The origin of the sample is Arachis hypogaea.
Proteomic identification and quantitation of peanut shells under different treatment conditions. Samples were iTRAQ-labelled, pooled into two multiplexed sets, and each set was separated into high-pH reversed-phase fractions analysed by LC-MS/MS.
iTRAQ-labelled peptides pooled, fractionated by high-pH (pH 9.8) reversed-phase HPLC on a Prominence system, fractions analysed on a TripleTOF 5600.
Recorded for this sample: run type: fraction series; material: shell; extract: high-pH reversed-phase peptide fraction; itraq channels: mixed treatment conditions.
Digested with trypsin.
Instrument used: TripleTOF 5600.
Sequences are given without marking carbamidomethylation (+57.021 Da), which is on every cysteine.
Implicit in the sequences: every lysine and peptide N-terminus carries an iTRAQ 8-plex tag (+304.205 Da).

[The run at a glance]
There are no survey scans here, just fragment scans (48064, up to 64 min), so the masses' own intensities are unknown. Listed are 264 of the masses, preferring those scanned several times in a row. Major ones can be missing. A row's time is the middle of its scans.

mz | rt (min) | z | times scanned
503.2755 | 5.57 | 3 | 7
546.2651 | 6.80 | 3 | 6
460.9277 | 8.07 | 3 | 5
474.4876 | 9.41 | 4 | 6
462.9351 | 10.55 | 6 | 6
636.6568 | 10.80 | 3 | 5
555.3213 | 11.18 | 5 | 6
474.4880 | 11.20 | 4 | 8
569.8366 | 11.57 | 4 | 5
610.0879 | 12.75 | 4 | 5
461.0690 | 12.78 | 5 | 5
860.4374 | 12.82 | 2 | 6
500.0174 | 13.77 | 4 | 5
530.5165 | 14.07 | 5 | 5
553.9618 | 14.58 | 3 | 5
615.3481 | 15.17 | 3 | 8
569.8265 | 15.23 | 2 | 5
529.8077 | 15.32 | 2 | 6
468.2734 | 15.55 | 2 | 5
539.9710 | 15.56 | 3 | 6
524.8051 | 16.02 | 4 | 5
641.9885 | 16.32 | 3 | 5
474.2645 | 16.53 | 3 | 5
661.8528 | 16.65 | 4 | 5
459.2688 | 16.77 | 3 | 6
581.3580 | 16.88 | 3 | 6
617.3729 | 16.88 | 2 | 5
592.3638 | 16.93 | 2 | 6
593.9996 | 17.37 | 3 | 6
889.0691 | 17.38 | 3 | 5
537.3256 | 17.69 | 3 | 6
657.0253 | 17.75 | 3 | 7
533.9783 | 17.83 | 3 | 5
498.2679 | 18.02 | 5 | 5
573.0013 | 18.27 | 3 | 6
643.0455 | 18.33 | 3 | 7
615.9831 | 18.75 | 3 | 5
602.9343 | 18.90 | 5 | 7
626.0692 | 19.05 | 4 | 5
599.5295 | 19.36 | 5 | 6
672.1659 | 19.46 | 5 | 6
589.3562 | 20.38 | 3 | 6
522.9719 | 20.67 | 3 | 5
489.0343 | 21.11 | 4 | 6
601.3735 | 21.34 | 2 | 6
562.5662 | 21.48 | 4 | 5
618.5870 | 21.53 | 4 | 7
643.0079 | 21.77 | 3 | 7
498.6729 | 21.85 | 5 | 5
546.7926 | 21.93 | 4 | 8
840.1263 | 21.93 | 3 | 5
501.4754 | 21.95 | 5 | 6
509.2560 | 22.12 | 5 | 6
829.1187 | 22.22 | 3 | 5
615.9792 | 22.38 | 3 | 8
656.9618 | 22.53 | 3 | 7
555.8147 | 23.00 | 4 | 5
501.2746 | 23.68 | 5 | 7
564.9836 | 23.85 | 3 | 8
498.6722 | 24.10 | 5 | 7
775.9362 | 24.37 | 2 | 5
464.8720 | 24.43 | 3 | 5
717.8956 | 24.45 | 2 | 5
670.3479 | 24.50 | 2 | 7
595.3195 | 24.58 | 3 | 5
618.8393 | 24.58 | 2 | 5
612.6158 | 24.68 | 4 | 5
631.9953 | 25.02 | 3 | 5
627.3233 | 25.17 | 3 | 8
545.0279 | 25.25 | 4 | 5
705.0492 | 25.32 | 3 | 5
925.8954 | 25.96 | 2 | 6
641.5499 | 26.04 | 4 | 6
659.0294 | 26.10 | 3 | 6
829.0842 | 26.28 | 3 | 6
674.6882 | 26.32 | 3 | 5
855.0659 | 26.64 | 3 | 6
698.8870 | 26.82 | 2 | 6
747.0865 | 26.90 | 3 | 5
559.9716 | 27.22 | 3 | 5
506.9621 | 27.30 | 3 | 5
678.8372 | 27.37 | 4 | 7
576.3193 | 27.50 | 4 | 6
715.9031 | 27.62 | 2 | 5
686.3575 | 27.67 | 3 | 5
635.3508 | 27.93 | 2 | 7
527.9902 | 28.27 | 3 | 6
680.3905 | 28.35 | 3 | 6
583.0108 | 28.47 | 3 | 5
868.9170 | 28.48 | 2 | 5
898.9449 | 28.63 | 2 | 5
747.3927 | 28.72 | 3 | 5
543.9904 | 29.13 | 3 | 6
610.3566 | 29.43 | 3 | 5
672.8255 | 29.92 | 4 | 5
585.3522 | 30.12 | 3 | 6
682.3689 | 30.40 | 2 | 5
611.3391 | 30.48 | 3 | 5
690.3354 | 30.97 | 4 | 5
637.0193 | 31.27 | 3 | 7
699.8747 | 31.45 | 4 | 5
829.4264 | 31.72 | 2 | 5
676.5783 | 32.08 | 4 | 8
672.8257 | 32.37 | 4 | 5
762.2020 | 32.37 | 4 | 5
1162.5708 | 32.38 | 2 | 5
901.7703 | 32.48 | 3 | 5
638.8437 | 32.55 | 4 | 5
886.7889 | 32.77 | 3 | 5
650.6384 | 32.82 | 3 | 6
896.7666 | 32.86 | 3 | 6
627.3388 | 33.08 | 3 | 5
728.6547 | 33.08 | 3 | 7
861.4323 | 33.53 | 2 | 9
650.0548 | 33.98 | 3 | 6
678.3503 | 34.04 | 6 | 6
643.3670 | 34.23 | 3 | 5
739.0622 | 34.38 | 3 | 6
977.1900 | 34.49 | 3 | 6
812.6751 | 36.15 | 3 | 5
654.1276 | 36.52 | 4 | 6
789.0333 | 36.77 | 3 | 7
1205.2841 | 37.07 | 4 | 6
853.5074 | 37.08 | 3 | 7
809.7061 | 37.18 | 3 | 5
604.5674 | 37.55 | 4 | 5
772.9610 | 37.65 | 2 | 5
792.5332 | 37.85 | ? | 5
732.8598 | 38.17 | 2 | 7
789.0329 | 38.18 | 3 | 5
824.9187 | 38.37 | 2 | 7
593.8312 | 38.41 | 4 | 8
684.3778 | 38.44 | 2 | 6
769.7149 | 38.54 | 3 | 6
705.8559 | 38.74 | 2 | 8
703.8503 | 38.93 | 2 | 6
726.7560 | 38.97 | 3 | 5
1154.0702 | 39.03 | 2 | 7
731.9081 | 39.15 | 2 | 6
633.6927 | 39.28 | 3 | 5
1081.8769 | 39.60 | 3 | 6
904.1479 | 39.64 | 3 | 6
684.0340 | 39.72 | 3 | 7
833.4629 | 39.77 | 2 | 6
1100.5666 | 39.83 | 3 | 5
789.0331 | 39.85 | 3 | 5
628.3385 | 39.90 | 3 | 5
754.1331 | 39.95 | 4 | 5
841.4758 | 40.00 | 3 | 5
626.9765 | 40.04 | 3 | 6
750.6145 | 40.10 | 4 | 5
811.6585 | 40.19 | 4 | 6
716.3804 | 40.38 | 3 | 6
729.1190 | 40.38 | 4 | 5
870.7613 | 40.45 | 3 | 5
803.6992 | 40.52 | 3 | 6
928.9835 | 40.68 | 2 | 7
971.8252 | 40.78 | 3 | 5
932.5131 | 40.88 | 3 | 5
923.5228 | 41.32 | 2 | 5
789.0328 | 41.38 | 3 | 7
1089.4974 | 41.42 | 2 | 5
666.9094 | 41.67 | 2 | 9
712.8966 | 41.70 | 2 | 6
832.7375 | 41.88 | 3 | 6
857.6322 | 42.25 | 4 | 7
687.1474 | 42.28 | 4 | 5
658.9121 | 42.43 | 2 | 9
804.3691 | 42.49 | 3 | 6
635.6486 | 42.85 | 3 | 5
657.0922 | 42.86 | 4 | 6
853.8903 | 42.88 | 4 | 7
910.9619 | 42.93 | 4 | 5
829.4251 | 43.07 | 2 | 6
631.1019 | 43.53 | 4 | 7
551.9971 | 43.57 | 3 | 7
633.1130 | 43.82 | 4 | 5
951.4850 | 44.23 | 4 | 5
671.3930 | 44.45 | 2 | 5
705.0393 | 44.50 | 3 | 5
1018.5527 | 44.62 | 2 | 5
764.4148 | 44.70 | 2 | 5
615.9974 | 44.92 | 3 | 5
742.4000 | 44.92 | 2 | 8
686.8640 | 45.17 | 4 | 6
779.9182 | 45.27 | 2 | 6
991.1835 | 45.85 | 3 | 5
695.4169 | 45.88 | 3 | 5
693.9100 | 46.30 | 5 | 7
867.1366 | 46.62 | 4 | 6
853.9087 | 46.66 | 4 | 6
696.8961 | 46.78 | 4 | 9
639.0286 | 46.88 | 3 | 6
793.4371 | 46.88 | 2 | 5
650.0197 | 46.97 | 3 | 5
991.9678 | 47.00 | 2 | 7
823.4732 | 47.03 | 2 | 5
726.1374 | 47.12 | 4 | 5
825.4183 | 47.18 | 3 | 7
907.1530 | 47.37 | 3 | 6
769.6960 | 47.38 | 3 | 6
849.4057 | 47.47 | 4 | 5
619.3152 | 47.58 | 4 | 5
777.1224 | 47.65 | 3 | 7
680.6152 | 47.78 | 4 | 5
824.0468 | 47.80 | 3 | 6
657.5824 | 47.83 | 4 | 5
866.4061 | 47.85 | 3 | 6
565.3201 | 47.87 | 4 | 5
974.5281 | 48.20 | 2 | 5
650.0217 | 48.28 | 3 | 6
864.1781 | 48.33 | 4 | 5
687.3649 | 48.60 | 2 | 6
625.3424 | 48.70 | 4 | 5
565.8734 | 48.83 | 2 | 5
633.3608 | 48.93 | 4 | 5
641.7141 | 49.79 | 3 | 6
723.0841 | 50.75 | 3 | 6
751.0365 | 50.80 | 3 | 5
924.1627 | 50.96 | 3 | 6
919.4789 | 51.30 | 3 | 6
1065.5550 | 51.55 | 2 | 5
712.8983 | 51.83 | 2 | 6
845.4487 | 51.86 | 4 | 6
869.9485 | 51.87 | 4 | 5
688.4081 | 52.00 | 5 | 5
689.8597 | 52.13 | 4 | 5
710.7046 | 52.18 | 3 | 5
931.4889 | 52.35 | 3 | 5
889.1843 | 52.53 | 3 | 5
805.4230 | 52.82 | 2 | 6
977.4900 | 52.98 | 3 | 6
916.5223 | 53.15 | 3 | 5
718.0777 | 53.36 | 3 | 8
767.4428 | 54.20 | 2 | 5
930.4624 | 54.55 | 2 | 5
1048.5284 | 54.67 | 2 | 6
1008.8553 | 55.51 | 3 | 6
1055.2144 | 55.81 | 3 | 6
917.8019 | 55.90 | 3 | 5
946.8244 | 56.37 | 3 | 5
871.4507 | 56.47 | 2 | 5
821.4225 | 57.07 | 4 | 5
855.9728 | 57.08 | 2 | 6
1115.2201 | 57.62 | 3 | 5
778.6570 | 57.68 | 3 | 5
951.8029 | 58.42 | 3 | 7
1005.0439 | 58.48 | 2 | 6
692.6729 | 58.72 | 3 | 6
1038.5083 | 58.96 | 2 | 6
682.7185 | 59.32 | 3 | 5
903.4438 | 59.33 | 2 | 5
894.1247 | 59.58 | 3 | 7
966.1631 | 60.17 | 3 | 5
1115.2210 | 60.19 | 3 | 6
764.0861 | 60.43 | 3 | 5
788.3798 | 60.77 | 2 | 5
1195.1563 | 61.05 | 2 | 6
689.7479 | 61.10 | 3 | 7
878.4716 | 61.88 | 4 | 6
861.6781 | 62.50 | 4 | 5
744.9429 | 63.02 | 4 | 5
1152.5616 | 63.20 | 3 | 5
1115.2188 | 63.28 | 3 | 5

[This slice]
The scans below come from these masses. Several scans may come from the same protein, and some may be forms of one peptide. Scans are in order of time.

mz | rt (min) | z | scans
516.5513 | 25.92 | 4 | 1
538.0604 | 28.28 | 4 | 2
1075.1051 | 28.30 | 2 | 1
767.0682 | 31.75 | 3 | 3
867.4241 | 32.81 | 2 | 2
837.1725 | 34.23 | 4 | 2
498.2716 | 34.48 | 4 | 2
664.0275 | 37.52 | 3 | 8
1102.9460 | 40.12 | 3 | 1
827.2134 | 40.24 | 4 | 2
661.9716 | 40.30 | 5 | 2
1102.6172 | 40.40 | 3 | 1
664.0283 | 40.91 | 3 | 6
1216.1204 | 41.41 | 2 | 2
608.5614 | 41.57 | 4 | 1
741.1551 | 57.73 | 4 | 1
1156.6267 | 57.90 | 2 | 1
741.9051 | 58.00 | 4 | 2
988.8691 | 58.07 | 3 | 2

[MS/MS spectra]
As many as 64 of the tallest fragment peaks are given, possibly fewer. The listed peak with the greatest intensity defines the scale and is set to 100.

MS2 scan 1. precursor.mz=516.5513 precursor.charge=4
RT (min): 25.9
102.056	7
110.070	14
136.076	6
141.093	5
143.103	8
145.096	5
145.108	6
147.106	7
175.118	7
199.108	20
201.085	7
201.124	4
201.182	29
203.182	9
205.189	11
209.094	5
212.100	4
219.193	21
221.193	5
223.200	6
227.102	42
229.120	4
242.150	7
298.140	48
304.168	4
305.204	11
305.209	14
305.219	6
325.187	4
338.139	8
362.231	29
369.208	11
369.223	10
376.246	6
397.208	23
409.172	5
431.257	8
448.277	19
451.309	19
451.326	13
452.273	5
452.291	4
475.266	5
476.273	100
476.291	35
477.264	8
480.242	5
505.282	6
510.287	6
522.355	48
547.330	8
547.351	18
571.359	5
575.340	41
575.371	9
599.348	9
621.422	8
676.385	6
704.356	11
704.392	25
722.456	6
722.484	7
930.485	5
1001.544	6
What it could be:
1) GNVEPEAVLQTVAK (0.99)
Protein: HMA domain-containing protein (Ahy_A02g008414, A0A445EEB0)
Matched peaks: 102.056 [immonium E], 298.140 [internal PEA], 362.231 [b1+], 397.208 [internal PEAV], 448.277 [a2+], 451.326 [y1+], 476.273 [b2+], 522.355 [y2+], 547.351 [a3+], 575.340 [b3+], 621.422 [y3+], 704.392 [b4+], 722.484 [y4+], 930.485 [b6+]

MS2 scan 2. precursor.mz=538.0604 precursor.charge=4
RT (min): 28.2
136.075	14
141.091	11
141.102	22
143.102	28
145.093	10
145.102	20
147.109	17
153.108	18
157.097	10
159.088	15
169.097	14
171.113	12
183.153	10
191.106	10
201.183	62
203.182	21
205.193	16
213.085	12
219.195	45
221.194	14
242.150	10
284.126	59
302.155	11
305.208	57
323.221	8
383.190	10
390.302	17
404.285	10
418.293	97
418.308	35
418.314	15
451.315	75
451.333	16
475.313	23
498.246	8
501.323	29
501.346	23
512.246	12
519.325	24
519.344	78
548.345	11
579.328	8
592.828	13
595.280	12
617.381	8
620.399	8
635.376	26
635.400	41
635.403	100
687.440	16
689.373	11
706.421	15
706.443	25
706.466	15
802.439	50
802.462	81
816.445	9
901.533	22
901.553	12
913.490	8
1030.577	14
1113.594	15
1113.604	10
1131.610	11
What it could be:
1) ITPADVETAAGIAPSK (0.99)
Protein: Dihydrolipoamide acetyltransferase component of pyruvate dehydrogenase complex (DS421_19g671500, A0A6B9VDK1)
Matched peaks: 242.150 [internal AGI], 284.126 [internal PAD], 383.190 [internal PADV], 390.302 [a1+], 418.293 [b1+], 451.315 [y1+], 519.344 [b2+], 617.381 [y3-H2O+], 635.403 [y3+], 687.440 [b4+], 706.443 [y4+], 802.462 [b5+], 901.533 [b6+], 1030.577 [b7+], 1113.604 [b8-H2O+], 1131.610 [b8+]

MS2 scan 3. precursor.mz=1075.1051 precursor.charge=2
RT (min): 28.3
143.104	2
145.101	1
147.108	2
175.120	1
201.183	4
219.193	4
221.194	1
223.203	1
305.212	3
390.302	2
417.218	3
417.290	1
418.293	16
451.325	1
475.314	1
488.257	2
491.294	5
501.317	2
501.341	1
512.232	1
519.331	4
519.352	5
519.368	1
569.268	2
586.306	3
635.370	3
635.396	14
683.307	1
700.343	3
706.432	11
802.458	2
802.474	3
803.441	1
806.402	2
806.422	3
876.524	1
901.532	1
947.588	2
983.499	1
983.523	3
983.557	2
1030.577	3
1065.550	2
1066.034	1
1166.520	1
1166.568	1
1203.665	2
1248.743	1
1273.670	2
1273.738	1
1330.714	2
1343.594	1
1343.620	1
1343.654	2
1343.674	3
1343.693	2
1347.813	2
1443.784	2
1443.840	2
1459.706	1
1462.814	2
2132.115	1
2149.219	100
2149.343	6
Same neutral mass as scan 2, in a different charge state and at about the same time. The peaks in common include that scan's b1+, b2+, b5+, b6+, b7+, y1+, y3+ and y4+.
What it could be:
1) ITPADVETAAGIAPSK (0.90)
Protein: Dihydrolipoamide acetyltransferase component of pyruvate dehydrogenase complex (DS421_19g671500, A0A6B9VDK1)
Matched peaks: 305.212 [whole tag], 390.302 [a1+], 418.293 [b1+], 451.325 [y1+], 501.341 [b2-H2O+], 512.232 [internal PADVE], 519.352 [b2+], 635.396 [y3+], 706.432 [y4+], 802.458 [b5+], 901.532 [b6+], 947.588 [y7+], 1030.577 [b7+], 1273.670 [b10+], 1330.714 [b11+], 1443.784 [b12+], 1462.814 [y12+], 2149.219 [precursor+]

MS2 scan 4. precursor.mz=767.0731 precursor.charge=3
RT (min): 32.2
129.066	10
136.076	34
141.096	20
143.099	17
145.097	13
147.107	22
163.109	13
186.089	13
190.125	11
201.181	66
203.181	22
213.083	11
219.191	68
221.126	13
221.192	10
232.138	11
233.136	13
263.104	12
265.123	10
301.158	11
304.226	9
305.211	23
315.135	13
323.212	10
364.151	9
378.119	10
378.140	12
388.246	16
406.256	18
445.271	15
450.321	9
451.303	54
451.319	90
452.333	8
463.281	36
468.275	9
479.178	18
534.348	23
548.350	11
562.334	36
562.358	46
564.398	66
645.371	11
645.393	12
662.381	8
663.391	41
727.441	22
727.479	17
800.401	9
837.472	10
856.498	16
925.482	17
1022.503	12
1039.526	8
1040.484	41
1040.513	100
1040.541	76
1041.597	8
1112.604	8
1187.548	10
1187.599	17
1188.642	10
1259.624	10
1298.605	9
What it could be:
1) TGVTFDDFAGQEYIK (0.99)
Protein: AAA+ ATPase domain-containing protein (Ahy_A10g048469, A0A445B570)
Matched peaks: 129.066 [internal AG], 136.076 [immonium Y], 305.211 [whole tag], 406.256 [b1+], 445.271 [b2-H2O+], 451.319 [y1+], 463.281 [b2+], 479.178 [internal TFDD], 534.348 [a3+], 562.358 [b3+], 564.398 [y2+], 645.393 [b4-H2O+], 663.391 [b4+], 727.479 [y3+], 856.498 [y4+], 925.482 [b6+], 1022.503 [b7-H2O+], 1040.513 [b7+], 1041.597 [y6+], 1112.604 [y7+], 1187.599 [b8+]

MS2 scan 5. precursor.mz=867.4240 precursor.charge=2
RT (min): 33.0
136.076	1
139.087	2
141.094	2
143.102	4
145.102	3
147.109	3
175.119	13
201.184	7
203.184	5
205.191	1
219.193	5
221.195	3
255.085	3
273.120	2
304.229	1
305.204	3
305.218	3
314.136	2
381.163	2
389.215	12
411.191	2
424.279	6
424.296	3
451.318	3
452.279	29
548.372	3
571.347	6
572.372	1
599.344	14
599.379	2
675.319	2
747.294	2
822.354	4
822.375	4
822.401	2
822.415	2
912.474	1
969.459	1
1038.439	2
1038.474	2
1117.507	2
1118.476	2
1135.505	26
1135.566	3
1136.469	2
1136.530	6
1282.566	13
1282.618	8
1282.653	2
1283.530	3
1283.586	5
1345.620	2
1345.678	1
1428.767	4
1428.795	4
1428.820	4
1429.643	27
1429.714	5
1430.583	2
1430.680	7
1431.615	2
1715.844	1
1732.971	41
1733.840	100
What it could be:
1) FFPSEFGNDVDR (0.99)
Protein: NmrA-like domain-containing protein (Ahy_A07g034479, A0A445CBX6)
Matched peaks: 175.119 [y1+], 273.120 [y2-NH3+], 314.136 [internal PSE], 389.215 [y3+], 424.279 [a1+], 452.279 [b1+], 571.347 [a2+], 599.344 [b2+], 675.319 [y6+], 822.375 [y7+], 912.474 [b5+], 1038.439 [y9+], 1117.507 [y10-H2O+], 1118.476 [y10-NH3+], 1135.505 [y10+], 1282.566 [y11+], 1345.620 [b9+], 1733.840 [precursor+]

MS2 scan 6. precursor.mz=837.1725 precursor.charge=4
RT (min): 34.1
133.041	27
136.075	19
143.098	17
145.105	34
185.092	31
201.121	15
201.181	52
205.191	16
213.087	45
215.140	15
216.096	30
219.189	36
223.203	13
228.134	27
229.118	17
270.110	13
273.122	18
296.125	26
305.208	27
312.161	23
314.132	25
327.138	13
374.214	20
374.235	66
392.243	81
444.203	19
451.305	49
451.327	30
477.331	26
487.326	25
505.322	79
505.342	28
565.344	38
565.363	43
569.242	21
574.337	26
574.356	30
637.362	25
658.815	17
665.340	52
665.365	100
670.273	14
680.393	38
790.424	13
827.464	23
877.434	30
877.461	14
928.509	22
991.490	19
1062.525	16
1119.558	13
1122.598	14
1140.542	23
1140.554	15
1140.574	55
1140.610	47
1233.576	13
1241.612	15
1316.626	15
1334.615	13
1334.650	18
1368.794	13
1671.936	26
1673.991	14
What it could be:
1) SICPN(deam)GGAGNTLTNLDLTTPDTFDNK (0.95)
Protein: Peroxidase (Ahy_A04g020861, A0A445DIQ5)
Matched peaks: 270.110 [internal PN(deam)G], 273.122 [internal GNT], 392.243 [b1+], 451.327 [y1+], 477.331 [a2+], 487.326 [b2-H2O+], 505.322 [b2+], 565.363 [y2+], 637.362 [a3+], 665.365 [b3+], 680.393 [y3+], 827.464 [y4+], 877.434 [b5+], 928.509 [y5+], 991.490 [b7+], 1062.525 [b8+], 1119.558 [b9+], 1140.574 [y7+], 1233.576 [b10+], 1241.612 [y8+], 1316.626 [b11-H2O+], 1334.615 [b11+]

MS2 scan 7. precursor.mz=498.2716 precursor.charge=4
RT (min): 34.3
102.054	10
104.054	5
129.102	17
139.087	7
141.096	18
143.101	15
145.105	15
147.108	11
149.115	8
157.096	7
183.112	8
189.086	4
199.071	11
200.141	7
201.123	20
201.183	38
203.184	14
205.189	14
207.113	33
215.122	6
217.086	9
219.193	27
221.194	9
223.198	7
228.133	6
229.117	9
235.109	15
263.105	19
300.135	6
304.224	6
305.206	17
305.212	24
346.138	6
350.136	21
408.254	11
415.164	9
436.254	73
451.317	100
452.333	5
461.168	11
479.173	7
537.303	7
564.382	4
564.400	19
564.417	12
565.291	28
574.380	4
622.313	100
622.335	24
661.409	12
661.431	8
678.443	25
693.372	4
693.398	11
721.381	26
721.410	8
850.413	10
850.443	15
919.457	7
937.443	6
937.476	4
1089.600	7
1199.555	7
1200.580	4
What it could be:
1) MEGVESFDINLK (0.99)
Protein: HMA domain-containing protein (Ahy_A02g008414, A0A445EEB0)
Matched peaks: 102.054 [immonium E], 104.054 [immonium M], 129.102 [internal GV-CO], 157.096 [internal GV], 200.141 [internal IN-CO], 201.123 [internal VE-CO], 207.113 [internal SF-CO], 228.133 [internal IN], 229.117 [internal VE], 235.109 [internal SF], 305.212 [whole tag], 350.136 [internal SFD], 408.254 [a1+], 436.254 [b1+], 451.317 [y1+], 479.173 [internal ESFD], 537.303 [a2+], 564.400 [y2+], 565.291 [b2+], 622.313 [b3+], 661.409 [y3-NH3+], 678.443 [y3+], 721.381 [b4+], 919.457 [b6-H2O+], 937.476 [b6+], 1199.555 [b8+]

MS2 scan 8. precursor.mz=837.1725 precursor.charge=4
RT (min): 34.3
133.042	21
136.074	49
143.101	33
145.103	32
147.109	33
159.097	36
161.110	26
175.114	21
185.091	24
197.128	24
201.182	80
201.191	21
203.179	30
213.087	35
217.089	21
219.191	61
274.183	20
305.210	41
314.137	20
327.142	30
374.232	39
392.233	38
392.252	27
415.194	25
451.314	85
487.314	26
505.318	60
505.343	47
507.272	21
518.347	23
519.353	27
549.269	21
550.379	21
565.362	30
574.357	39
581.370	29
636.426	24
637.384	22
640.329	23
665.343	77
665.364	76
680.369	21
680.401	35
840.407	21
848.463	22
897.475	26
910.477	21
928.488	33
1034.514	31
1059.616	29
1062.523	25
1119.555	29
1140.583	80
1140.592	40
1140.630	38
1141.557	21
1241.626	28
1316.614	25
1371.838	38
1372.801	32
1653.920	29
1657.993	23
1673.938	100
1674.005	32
Same precursor as scan 6 and at about the same time. The peaks in common include that scan's b3+, b8+, b9+, y2+, y3+, y5+, y7+ and y8+.
What it could be:
1) SICPN(deam)GGAGNTLTNLDLTTPDTFDNK (0.80)
Protein: Peroxidase (Ahy_A04g020861, A0A445DIQ5), if the peptide is right
Matched peaks: 314.137 [internal TPD], 392.252 [b1+], 451.314 [y1+], 487.314 [b2-H2O+], 565.362 [y2+], 665.364 [b3+], 680.401 [y3+], 910.477 [y5-H2O+], 928.488 [y5+], 1062.523 [b8+], 1119.555 [b9+], 1140.583 [y7+], 1241.626 [y8+], 1316.614 [b11-H2O+]

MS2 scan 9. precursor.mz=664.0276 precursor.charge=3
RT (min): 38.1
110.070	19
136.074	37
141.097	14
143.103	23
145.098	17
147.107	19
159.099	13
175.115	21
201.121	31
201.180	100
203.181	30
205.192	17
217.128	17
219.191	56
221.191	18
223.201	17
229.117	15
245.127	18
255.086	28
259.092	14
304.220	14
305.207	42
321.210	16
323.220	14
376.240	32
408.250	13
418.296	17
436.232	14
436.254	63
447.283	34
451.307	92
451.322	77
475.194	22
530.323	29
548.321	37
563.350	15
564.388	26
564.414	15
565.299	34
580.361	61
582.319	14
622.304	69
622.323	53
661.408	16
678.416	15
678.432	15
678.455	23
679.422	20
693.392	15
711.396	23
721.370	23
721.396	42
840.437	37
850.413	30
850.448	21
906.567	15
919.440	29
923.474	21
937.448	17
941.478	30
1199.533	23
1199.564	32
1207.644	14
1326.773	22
Same neutral mass as scan 7, in a different charge state, but 4 min later. Shared peaks include scan 7's b1+, b2+, b3+, b4+, b8+, y1+, y2+ and y3+.
What it could be:
1) MEGVESFDINLK (0.99)
Protein: HMA domain-containing protein (Ahy_A02g008414, A0A445EEB0)
Matched peaks: 436.254 [b1+], 451.322 [y1+], 564.414 [y2+], 565.299 [b2+], 622.323 [b3+], 661.408 [y3-NH3+], 678.455 [y3+], 693.392 [a4+], 721.396 [b4+], 850.413 [b5+], 906.567 [y5+], 919.440 [b6-H2O+], 937.448 [b6+], 1199.564 [b8+]

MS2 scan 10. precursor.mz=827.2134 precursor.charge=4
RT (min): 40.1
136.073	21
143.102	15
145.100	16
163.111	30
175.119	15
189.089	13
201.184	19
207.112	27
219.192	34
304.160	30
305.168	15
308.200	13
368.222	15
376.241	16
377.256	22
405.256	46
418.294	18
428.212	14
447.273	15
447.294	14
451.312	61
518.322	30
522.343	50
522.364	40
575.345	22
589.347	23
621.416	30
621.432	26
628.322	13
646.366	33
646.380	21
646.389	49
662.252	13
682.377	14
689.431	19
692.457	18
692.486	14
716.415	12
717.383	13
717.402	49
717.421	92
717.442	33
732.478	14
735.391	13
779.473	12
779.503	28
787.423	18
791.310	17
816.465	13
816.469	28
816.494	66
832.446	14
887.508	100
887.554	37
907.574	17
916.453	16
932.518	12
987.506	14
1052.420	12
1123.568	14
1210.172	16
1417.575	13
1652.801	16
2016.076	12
What it could be:
1) AAAAGAVAPPPIPGSSVVTFTTMQSAVAK (0.90)
Protein: Dihydrolipoamide acetyltransferase component of pyruvate dehydrogenase complex (DS421_19g671500, A0A6B9VDK1)
Matched peaks: 428.212 [internal PGSSV], 447.294 [b2+], 451.312 [y1+], 518.322 [b3+], 522.364 [y2+], 621.416 [y3+], 646.380 [b5+], 692.457 [y4+], 717.421 [b6+], 779.503 [y5+], 816.494 [b7+], 887.508 [b8+], 1210.172 [y21++]

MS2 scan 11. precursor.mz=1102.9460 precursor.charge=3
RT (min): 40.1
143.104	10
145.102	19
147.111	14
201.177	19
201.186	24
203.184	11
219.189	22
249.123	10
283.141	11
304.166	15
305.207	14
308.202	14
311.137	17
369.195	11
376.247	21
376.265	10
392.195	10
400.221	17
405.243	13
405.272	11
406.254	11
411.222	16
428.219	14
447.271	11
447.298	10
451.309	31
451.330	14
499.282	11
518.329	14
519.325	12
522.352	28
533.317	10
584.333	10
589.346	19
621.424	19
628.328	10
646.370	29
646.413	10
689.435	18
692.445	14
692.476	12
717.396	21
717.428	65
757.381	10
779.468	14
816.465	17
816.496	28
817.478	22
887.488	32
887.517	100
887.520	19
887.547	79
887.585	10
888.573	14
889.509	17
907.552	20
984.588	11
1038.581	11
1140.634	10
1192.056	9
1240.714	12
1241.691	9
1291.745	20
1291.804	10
What it could be:
1) AAAAGAVAPPPIPGSSVVTFTTMQSAVAK selected as M+1 (0.98)
Protein: Dihydrolipoamide acetyltransferase component of pyruvate dehydrogenase complex (DS421_19g671500, A0A6B9VDK1)
Matched peaks: 376.247 [b1+], 451.309 [y1+], 518.329 [b3+], 522.352 [y2+], 621.424 [y3+], 646.370 [b5+], 717.428 [b6+], 816.496 [b7+], 887.488 [y14++], 887.520 [b8+], 907.552 [y6+], 984.588 [b9+], 1038.581 [y7+], 1291.745 [b12+]

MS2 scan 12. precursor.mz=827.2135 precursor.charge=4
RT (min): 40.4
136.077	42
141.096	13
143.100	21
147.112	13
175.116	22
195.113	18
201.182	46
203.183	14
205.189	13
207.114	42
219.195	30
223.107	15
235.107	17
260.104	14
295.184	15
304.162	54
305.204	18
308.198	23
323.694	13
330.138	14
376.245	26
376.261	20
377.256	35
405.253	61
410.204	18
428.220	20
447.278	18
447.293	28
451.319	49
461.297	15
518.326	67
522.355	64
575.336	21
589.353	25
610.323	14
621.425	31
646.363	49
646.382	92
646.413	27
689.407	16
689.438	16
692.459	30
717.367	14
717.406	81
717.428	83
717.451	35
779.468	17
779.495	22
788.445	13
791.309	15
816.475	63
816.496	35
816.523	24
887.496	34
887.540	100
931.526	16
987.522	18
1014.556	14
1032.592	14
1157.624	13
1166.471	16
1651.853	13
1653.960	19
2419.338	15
The same precursor as scan 10 and at about the same time. Recurring here: scan 10's b5+, b6+, b7+, y1+, y2+, y3+, y4+ and y5+.
What it could be:
1) AAAAGAVAPPPIPGSSVVTFTTMQSAVAK (0.99)
Protein: Dihydrolipoamide acetyltransferase component of pyruvate dehydrogenase complex (DS421_19g671500, A0A6B9VDK1)
Matched peaks: 308.198 [internal PPI], 376.245 [b1+], 405.253 [internal PPPI], 447.293 [b2+], 451.319 [y1+], 518.326 [b3+], 522.355 [y2+], 589.353 [b4+], 621.425 [y3+], 646.382 [b5+], 692.459 [y4+], 717.428 [b6+], 779.495 [y5+], 816.496 [b7+], 887.496 [y14++], 887.540 [b8+], 2419.338 [y21+]

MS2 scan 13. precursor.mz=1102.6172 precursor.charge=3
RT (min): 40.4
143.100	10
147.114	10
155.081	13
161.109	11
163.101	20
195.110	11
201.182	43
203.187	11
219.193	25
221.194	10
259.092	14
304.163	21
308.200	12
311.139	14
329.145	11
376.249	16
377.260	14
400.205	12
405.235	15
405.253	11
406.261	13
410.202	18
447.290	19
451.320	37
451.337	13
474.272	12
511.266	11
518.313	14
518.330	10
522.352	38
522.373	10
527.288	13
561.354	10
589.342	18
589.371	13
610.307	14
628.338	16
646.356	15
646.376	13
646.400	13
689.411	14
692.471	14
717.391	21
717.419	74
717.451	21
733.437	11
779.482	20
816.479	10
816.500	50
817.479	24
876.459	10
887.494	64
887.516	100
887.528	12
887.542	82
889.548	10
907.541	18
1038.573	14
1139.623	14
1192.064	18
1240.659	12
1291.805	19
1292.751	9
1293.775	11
Same neutral mass as scan 12, in a different charge state and at about the same time. The peaks in common include that scan's b6+, b7+, b8+, y1+, y2+, y4+, y5+ and y14++.
What it could be:
1) AAAAGAVAPPPIPGSSVVTFTTMQSAVAK (0.99)
Protein: Dihydrolipoamide acetyltransferase component of pyruvate dehydrogenase complex (DS421_19g671500, A0A6B9VDK1)
Matched peaks: 329.145 [internal PGSS], 376.249 [b1+], 447.290 [b2+], 451.320 [y1+], 518.330 [b3+], 522.352 [y2+], 589.371 [b4+], 646.376 [b5+], 692.471 [y4+], 717.419 [b6+], 779.482 [y5+], 816.479 [b7+], 887.494 [y14++], 887.528 [b8+], 889.548 [y6-H2O+], 907.541 [y6+], 1038.573 [y7+], 1139.623 [y8+]

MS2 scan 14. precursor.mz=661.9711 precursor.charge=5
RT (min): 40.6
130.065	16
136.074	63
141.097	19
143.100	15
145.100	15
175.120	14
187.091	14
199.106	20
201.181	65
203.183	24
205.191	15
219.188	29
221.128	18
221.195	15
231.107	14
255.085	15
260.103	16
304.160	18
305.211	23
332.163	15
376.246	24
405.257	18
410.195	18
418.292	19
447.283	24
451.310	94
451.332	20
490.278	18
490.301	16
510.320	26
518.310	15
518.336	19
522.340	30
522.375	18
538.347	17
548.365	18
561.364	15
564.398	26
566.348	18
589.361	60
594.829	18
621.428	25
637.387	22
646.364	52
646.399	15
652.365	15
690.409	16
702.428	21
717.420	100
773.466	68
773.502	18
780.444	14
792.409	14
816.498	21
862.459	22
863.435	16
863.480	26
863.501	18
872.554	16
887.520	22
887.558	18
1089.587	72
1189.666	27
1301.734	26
The same neutral mass as scan 10, at another charge and at about the same time. The peaks in common include scan 10's b2+, b6+, b7+, b8+, y1+ and y3+.
What it could be:
1) AAAAGAVAPPPIPGSSVVTFTTMQSAVAK (0.90)
Protein: Dihydrolipoamide acetyltransferase component of pyruvate dehydrogenase complex (DS421_19g671500, A0A6B9VDK1)
Matched peaks: 305.211 [whole tag], 376.246 [b1+], 447.283 [b2+], 451.310 [y1+], 561.364 [a4+], 589.361 [b4+], 621.428 [y3+], 717.420 [b6+], 816.498 [b7+], 887.520 [b8+]

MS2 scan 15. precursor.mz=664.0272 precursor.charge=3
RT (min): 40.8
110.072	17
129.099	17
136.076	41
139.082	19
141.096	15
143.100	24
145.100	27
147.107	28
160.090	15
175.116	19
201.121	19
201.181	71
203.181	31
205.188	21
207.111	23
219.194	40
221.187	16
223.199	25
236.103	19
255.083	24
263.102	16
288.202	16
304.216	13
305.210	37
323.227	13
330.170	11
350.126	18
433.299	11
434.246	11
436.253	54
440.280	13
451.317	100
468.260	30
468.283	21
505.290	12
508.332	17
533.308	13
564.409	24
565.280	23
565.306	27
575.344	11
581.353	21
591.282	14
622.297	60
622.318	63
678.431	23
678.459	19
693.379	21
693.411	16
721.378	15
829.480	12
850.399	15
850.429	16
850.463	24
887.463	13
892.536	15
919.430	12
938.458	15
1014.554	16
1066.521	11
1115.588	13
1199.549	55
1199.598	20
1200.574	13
The same precursor as scan 9, but 3 min later. Recurring here: scan 9's b2+, b3+, b4+, b5+, b8+, y1+, y2+ and y3+.
What it could be:
1) MEGVESFDINLK (0.99)
Protein: HMA domain-containing protein (Ahy_A02g008414, A0A445EEB0)
Matched peaks: 436.253 [b1+], 451.317 [y1+], 564.409 [y2+], 565.306 [b2+], 622.318 [b3+], 678.459 [y3+], 721.378 [b4+], 850.429 [b5+], 1066.521 [b7-H2O+], 1199.549 [b8+]

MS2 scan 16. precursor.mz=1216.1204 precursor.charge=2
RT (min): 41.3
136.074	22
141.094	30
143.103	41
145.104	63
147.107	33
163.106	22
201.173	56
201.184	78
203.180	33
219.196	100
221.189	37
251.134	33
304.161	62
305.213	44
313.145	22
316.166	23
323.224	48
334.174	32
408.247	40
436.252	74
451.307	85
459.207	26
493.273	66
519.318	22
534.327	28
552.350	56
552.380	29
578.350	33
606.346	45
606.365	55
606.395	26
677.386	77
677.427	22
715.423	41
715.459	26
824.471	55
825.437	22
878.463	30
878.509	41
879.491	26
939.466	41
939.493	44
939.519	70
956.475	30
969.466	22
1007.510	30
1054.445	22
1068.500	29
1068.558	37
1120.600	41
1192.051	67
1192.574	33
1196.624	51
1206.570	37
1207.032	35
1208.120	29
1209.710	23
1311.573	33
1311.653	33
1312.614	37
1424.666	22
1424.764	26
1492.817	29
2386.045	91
What it could be:
1) MGLAFDEQDLEYYTK (0.99)
Protein: phosphoribosylformylglycinamidine synthase (Ahy_A08g040231, A0A445BYL8)
Matched peaks: 136.074 [immonium Y], 305.213 [whole tag], 436.252 [b1+], 493.273 [b2+], 606.365 [b3+], 677.386 [b4+], 715.423 [y3+], 824.471 [b5+], 878.509 [y4+], 939.493 [b6+], 1120.600 [y6+]

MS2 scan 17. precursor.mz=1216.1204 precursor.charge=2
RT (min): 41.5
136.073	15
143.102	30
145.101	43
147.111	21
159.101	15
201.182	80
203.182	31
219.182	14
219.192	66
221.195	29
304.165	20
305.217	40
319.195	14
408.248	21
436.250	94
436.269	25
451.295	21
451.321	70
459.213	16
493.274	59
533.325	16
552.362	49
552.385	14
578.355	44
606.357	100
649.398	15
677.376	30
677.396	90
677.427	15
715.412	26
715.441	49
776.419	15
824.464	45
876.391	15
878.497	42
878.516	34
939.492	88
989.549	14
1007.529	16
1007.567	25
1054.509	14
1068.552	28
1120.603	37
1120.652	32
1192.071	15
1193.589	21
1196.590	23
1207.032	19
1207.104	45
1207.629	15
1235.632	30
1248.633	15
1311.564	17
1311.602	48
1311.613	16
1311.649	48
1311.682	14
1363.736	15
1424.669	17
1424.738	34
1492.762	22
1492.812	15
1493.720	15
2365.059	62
The same precursor as scan 16 and at about the same time. The peaks in common include that scan's b1+, b2+, b3+, b4+, b5+, b6+, y4+ and y6+.
What it could be:
1) MGLAFDEQDLEYYTK (0.99)
Protein: phosphoribosylformylglycinamidine synthase (Ahy_A08g040231, A0A445BYL8)
Matched peaks: 136.073 [immonium Y], 436.250 [b1+], 451.321 [y1+], 493.274 [b2+], 552.362 [y2+], 578.355 [a3+], 606.357 [b3+], 649.398 [a4+], 677.396 [b4+], 715.441 [y3+], 824.464 [b5+], 878.497 [y4+], 939.492 [b6+], 1007.529 [y5+], 1068.552 [b7+], 1120.603 [y6+], 1196.590 [b8+], 1207.104 [precursor-H2O++], 1207.629 [precursor-NH3++], 1235.632 [y7+], 1311.613 [b9+], 1492.762 [y9+]

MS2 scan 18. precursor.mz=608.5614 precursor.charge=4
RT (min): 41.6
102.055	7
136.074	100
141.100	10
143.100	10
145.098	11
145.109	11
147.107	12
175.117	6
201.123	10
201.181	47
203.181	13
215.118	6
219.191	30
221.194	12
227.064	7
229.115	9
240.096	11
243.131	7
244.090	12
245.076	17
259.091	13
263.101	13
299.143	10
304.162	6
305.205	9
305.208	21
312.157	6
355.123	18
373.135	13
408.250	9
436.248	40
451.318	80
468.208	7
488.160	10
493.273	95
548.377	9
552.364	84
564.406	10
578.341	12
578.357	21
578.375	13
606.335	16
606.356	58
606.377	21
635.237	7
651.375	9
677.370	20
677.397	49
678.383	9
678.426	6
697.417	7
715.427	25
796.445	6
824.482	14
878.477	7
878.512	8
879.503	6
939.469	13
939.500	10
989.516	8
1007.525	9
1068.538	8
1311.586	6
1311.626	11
The same neutral mass as scan 16, at another charge and at about the same time. Shared peaks include that scan's b1+, b2+, b3+, b4+, b6+ and y3+.
What it could be:
1) MGLAFDEQDLEYYTK (0.99)
Protein: phosphoribosylformylglycinamidine synthase (Ahy_A08g040231, A0A445BYL8)
Matched peaks: 102.055 [immonium E], 136.074 [immonium Y], 201.123 [internal DL-CO], 227.064 [internal DE-H2O], 229.115 [internal DL], 243.131 [internal LE], 244.090 [internal QD], 245.076 [internal DE], 263.101 [internal FD], 355.123 [internal DEQ-H2O], 373.135 [internal DEQ], 408.250 [a1+], 436.248 [b1+], 451.318 [y1+], 488.160 [internal DEQD], 493.273 [b2+], 552.364 [y2+], 578.357 [a3+], 606.356 [b3+], 677.397 [b4+], 697.417 [y3-H2O+], 715.427 [y3+], 878.477 [y4+], 939.500 [b6+], 989.516 [y5-H2O+], 1007.525 [y5+], 1068.538 [b7+], 1311.626 [b9+]

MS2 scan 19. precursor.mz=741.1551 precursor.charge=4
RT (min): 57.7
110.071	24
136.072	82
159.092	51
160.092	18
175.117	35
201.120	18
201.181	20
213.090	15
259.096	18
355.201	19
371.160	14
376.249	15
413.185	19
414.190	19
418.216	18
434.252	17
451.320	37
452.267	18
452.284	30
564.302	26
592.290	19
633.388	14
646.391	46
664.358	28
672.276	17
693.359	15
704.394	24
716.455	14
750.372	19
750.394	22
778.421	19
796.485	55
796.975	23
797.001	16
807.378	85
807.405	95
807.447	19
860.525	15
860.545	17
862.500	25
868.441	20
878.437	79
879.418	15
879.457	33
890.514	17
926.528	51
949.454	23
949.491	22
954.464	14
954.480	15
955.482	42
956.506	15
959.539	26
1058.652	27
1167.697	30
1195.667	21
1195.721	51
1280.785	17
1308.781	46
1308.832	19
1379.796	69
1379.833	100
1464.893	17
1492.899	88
What it could be:
1) EVLLTPTHLAIVLEYASGGELFER (0.98)
Protein: non-specific serine/threonine protein kinase (Ahy_A01g003036, A0A445ARV9)
Matched peaks: 110.071 [immonium H], 175.117 [y1+], 434.252 [b1+], 693.359 [y5+], 750.372 [y6+], 796.485 [b12++], 807.405 [y7+], 860.545 [b5+], 1058.652 [b7+], 1195.721 [b8+], 1280.785 [a9+], 1308.781 [b9+], 1379.833 [b10+], 1492.899 [b11+]

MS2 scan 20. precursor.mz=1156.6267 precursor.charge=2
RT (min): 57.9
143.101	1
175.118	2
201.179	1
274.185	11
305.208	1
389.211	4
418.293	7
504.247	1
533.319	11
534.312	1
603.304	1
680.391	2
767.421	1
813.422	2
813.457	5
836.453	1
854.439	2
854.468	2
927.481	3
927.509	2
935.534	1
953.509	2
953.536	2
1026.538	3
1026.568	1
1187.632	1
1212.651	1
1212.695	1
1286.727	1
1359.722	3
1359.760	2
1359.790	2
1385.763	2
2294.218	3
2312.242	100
What it could be:
1) IDFSSVFSVVNPIVDDVR (0.99)
Protein: Histidinol dehydrogenase, chloroplastic (Ahy_A03g010450, A0A445DMC3)
Matched peaks: 175.118 [y1+], 274.185 [y2+], 389.211 [y3+], 418.293 [b1+], 504.247 [y4+], 533.319 [b2+], 603.304 [y5+], 680.391 [b3+], 767.421 [b4+], 813.457 [y7+], 836.453 [b5-H2O+], 854.468 [b5+], 927.481 [y8+], 953.536 [b6+], 1026.568 [y9+], 1187.632 [b8+], 1212.651 [y11+], 1359.722 [y12+], 1385.763 [b10+], 2312.242 [precursor+]

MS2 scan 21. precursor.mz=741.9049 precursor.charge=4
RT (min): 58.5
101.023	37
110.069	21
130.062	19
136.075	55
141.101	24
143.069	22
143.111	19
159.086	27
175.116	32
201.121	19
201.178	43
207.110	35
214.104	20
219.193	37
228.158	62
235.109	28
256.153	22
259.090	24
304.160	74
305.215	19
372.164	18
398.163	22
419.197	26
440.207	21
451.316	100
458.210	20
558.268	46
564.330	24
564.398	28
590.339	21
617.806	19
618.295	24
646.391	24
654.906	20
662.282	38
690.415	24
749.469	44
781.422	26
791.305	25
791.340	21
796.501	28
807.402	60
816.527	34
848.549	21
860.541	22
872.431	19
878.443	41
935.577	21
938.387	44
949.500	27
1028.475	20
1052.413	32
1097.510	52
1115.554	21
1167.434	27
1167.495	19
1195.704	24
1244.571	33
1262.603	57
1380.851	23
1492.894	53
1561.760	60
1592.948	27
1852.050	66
What it could be:
1) EVLLTPTHLAIVMEYAAGGELFER selected as M+1 (0.75)
Matched peaks: 110.069 [immonium H], 136.075 [immonium Y], 175.116 [y1+], 304.160 [y2+], 305.215 [whole tag], 654.906 [b9++], 690.415 [b10++], 796.501 [b12++], 807.402 [y7+], 860.541 [b5+], 878.443 [y8+], 1195.704 [b8+], 1492.894 [b11+], 1852.050 [b14+]

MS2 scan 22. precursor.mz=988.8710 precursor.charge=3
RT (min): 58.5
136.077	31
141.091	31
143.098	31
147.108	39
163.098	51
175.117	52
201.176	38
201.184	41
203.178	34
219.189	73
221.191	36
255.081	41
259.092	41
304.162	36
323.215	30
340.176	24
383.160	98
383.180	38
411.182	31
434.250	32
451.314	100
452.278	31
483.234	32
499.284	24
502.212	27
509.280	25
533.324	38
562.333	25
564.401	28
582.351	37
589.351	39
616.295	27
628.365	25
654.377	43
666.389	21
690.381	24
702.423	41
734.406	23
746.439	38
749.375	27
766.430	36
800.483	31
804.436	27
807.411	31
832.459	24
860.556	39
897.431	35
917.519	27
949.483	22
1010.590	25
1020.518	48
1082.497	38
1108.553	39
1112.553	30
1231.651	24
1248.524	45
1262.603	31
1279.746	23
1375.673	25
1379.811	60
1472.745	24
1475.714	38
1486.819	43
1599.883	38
What it could be:
1) EVLLTPTHLAIVMEYAAGGELFER selected as M+1 (0.30)
2) DLTAGTIGGAAQLICGHPFDTIK (0.05)
Different peptides fit this precursor.
Matched peaks for the leading candidate: 136.077 [immonium Y], 175.117 [y1+], 304.162 [y2+], 434.250 [b1+], 533.324 [b2+], 589.351 [b8-H2O++], 807.411 [y7+], 860.556 [b5+], 917.519 [b14-H2O++], 949.483 [y9+], 1112.553 [y10+], 1379.811 [b10+]

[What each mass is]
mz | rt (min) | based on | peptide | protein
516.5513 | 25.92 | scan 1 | GNVEPEAVLQTVAK | HMA domain-containing protein (A0A445EEB0)
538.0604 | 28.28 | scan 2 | ITPADVETAAGIAPSK | Dihydrolipoamide acetyltransferase component of pyruvate dehydrogenase complex (A0A6B9VDK1)
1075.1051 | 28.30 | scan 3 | ITPADVETAAGIAPSK | Dihydrolipoamide acetyltransferase component of pyruvate dehydrogenase complex (A0A6B9VDK1)
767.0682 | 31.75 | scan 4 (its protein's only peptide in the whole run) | TGVTFDDFAGQEYIK | AAA+ ATPase domain-containing protein (A0A445B570) (rests on one peptide)
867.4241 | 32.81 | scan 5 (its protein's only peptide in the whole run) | FFPSEFGNDVDR | NmrA-like domain-containing protein (A0A445CBX6) (rests on one peptide)
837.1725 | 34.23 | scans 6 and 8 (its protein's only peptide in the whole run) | SICPN(deam)GGAGNTLTNLDLTTPDTFDNK | Peroxidase (A0A445DIQ5) (rests on one peptide)
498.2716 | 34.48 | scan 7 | MEGVESFDINLK | HMA domain-containing protein (A0A445EEB0)
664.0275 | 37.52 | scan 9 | MEGVESFDINLK | HMA domain-containing protein (A0A445EEB0)
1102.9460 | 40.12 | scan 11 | AAAAGAVAPPPIPGSSVVTFTTMQSAVAK selected as M+1 | Dihydrolipoamide acetyltransferase component of pyruvate dehydrogenase complex (A0A6B9VDK1)
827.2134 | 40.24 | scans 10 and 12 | AAAAGAVAPPPIPGSSVVTFTTMQSAVAK | Dihydrolipoamide acetyltransferase component of pyruvate dehydrogenase complex (A0A6B9VDK1)
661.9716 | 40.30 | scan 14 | AAAAGAVAPPPIPGSSVVTFTTMQSAVAK | Dihydrolipoamide acetyltransferase component of pyruvate dehydrogenase complex (A0A6B9VDK1)
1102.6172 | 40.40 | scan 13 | AAAAGAVAPPPIPGSSVVTFTTMQSAVAK | Dihydrolipoamide acetyltransferase component of pyruvate dehydrogenase complex (A0A6B9VDK1)
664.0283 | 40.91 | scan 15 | MEGVESFDINLK | HMA domain-containing protein (A0A445EEB0)
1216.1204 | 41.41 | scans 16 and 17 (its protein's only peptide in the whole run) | MGLAFDEQDLEYYTK | phosphoribosylformylglycinamidine synthase (A0A445BYL8) (rests on one peptide)
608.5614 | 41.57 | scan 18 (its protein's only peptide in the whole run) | MGLAFDEQDLEYYTK | phosphoribosylformylglycinamidine synthase (A0A445BYL8) (rests on one peptide)
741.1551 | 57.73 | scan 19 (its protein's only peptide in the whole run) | EVLLTPTHLAIVLEYASGGELFER | non-specific serine/threonine protein kinase (A0A445ARV9) (rests on one peptide)
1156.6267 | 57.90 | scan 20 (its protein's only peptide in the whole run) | IDFSSVFSVVNPIVDDVR | Histidinol dehydrogenase, chloroplastic (A0A445DMC3) (rests on one peptide)
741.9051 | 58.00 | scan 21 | EVLLTPTHLAIVMEYAAGGELFER selected as M+1 (uncertain) | -
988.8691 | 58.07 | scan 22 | EVLLTPTHLAIVMEYAAGGELFER selected as M+1 (only a guess) | -

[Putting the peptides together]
- Scans 1, 7, 9 and 15: 2 peptides of HMA domain-containing protein (Ahy_A02g008414, A0A445EEB0). These scans cover residues 28-39 and 47-60 of its 121 residues.
- Scans 2, 3, 10, 11, 12, 13 and 14: 2 peptides of Dihydrolipoamide acetyltransferase component of pyruvate dehydrogenase complex (DS421_19g671500, A0A6B9VDK1). These scans cover residues 207-222 and 240-268 of its 475 residues.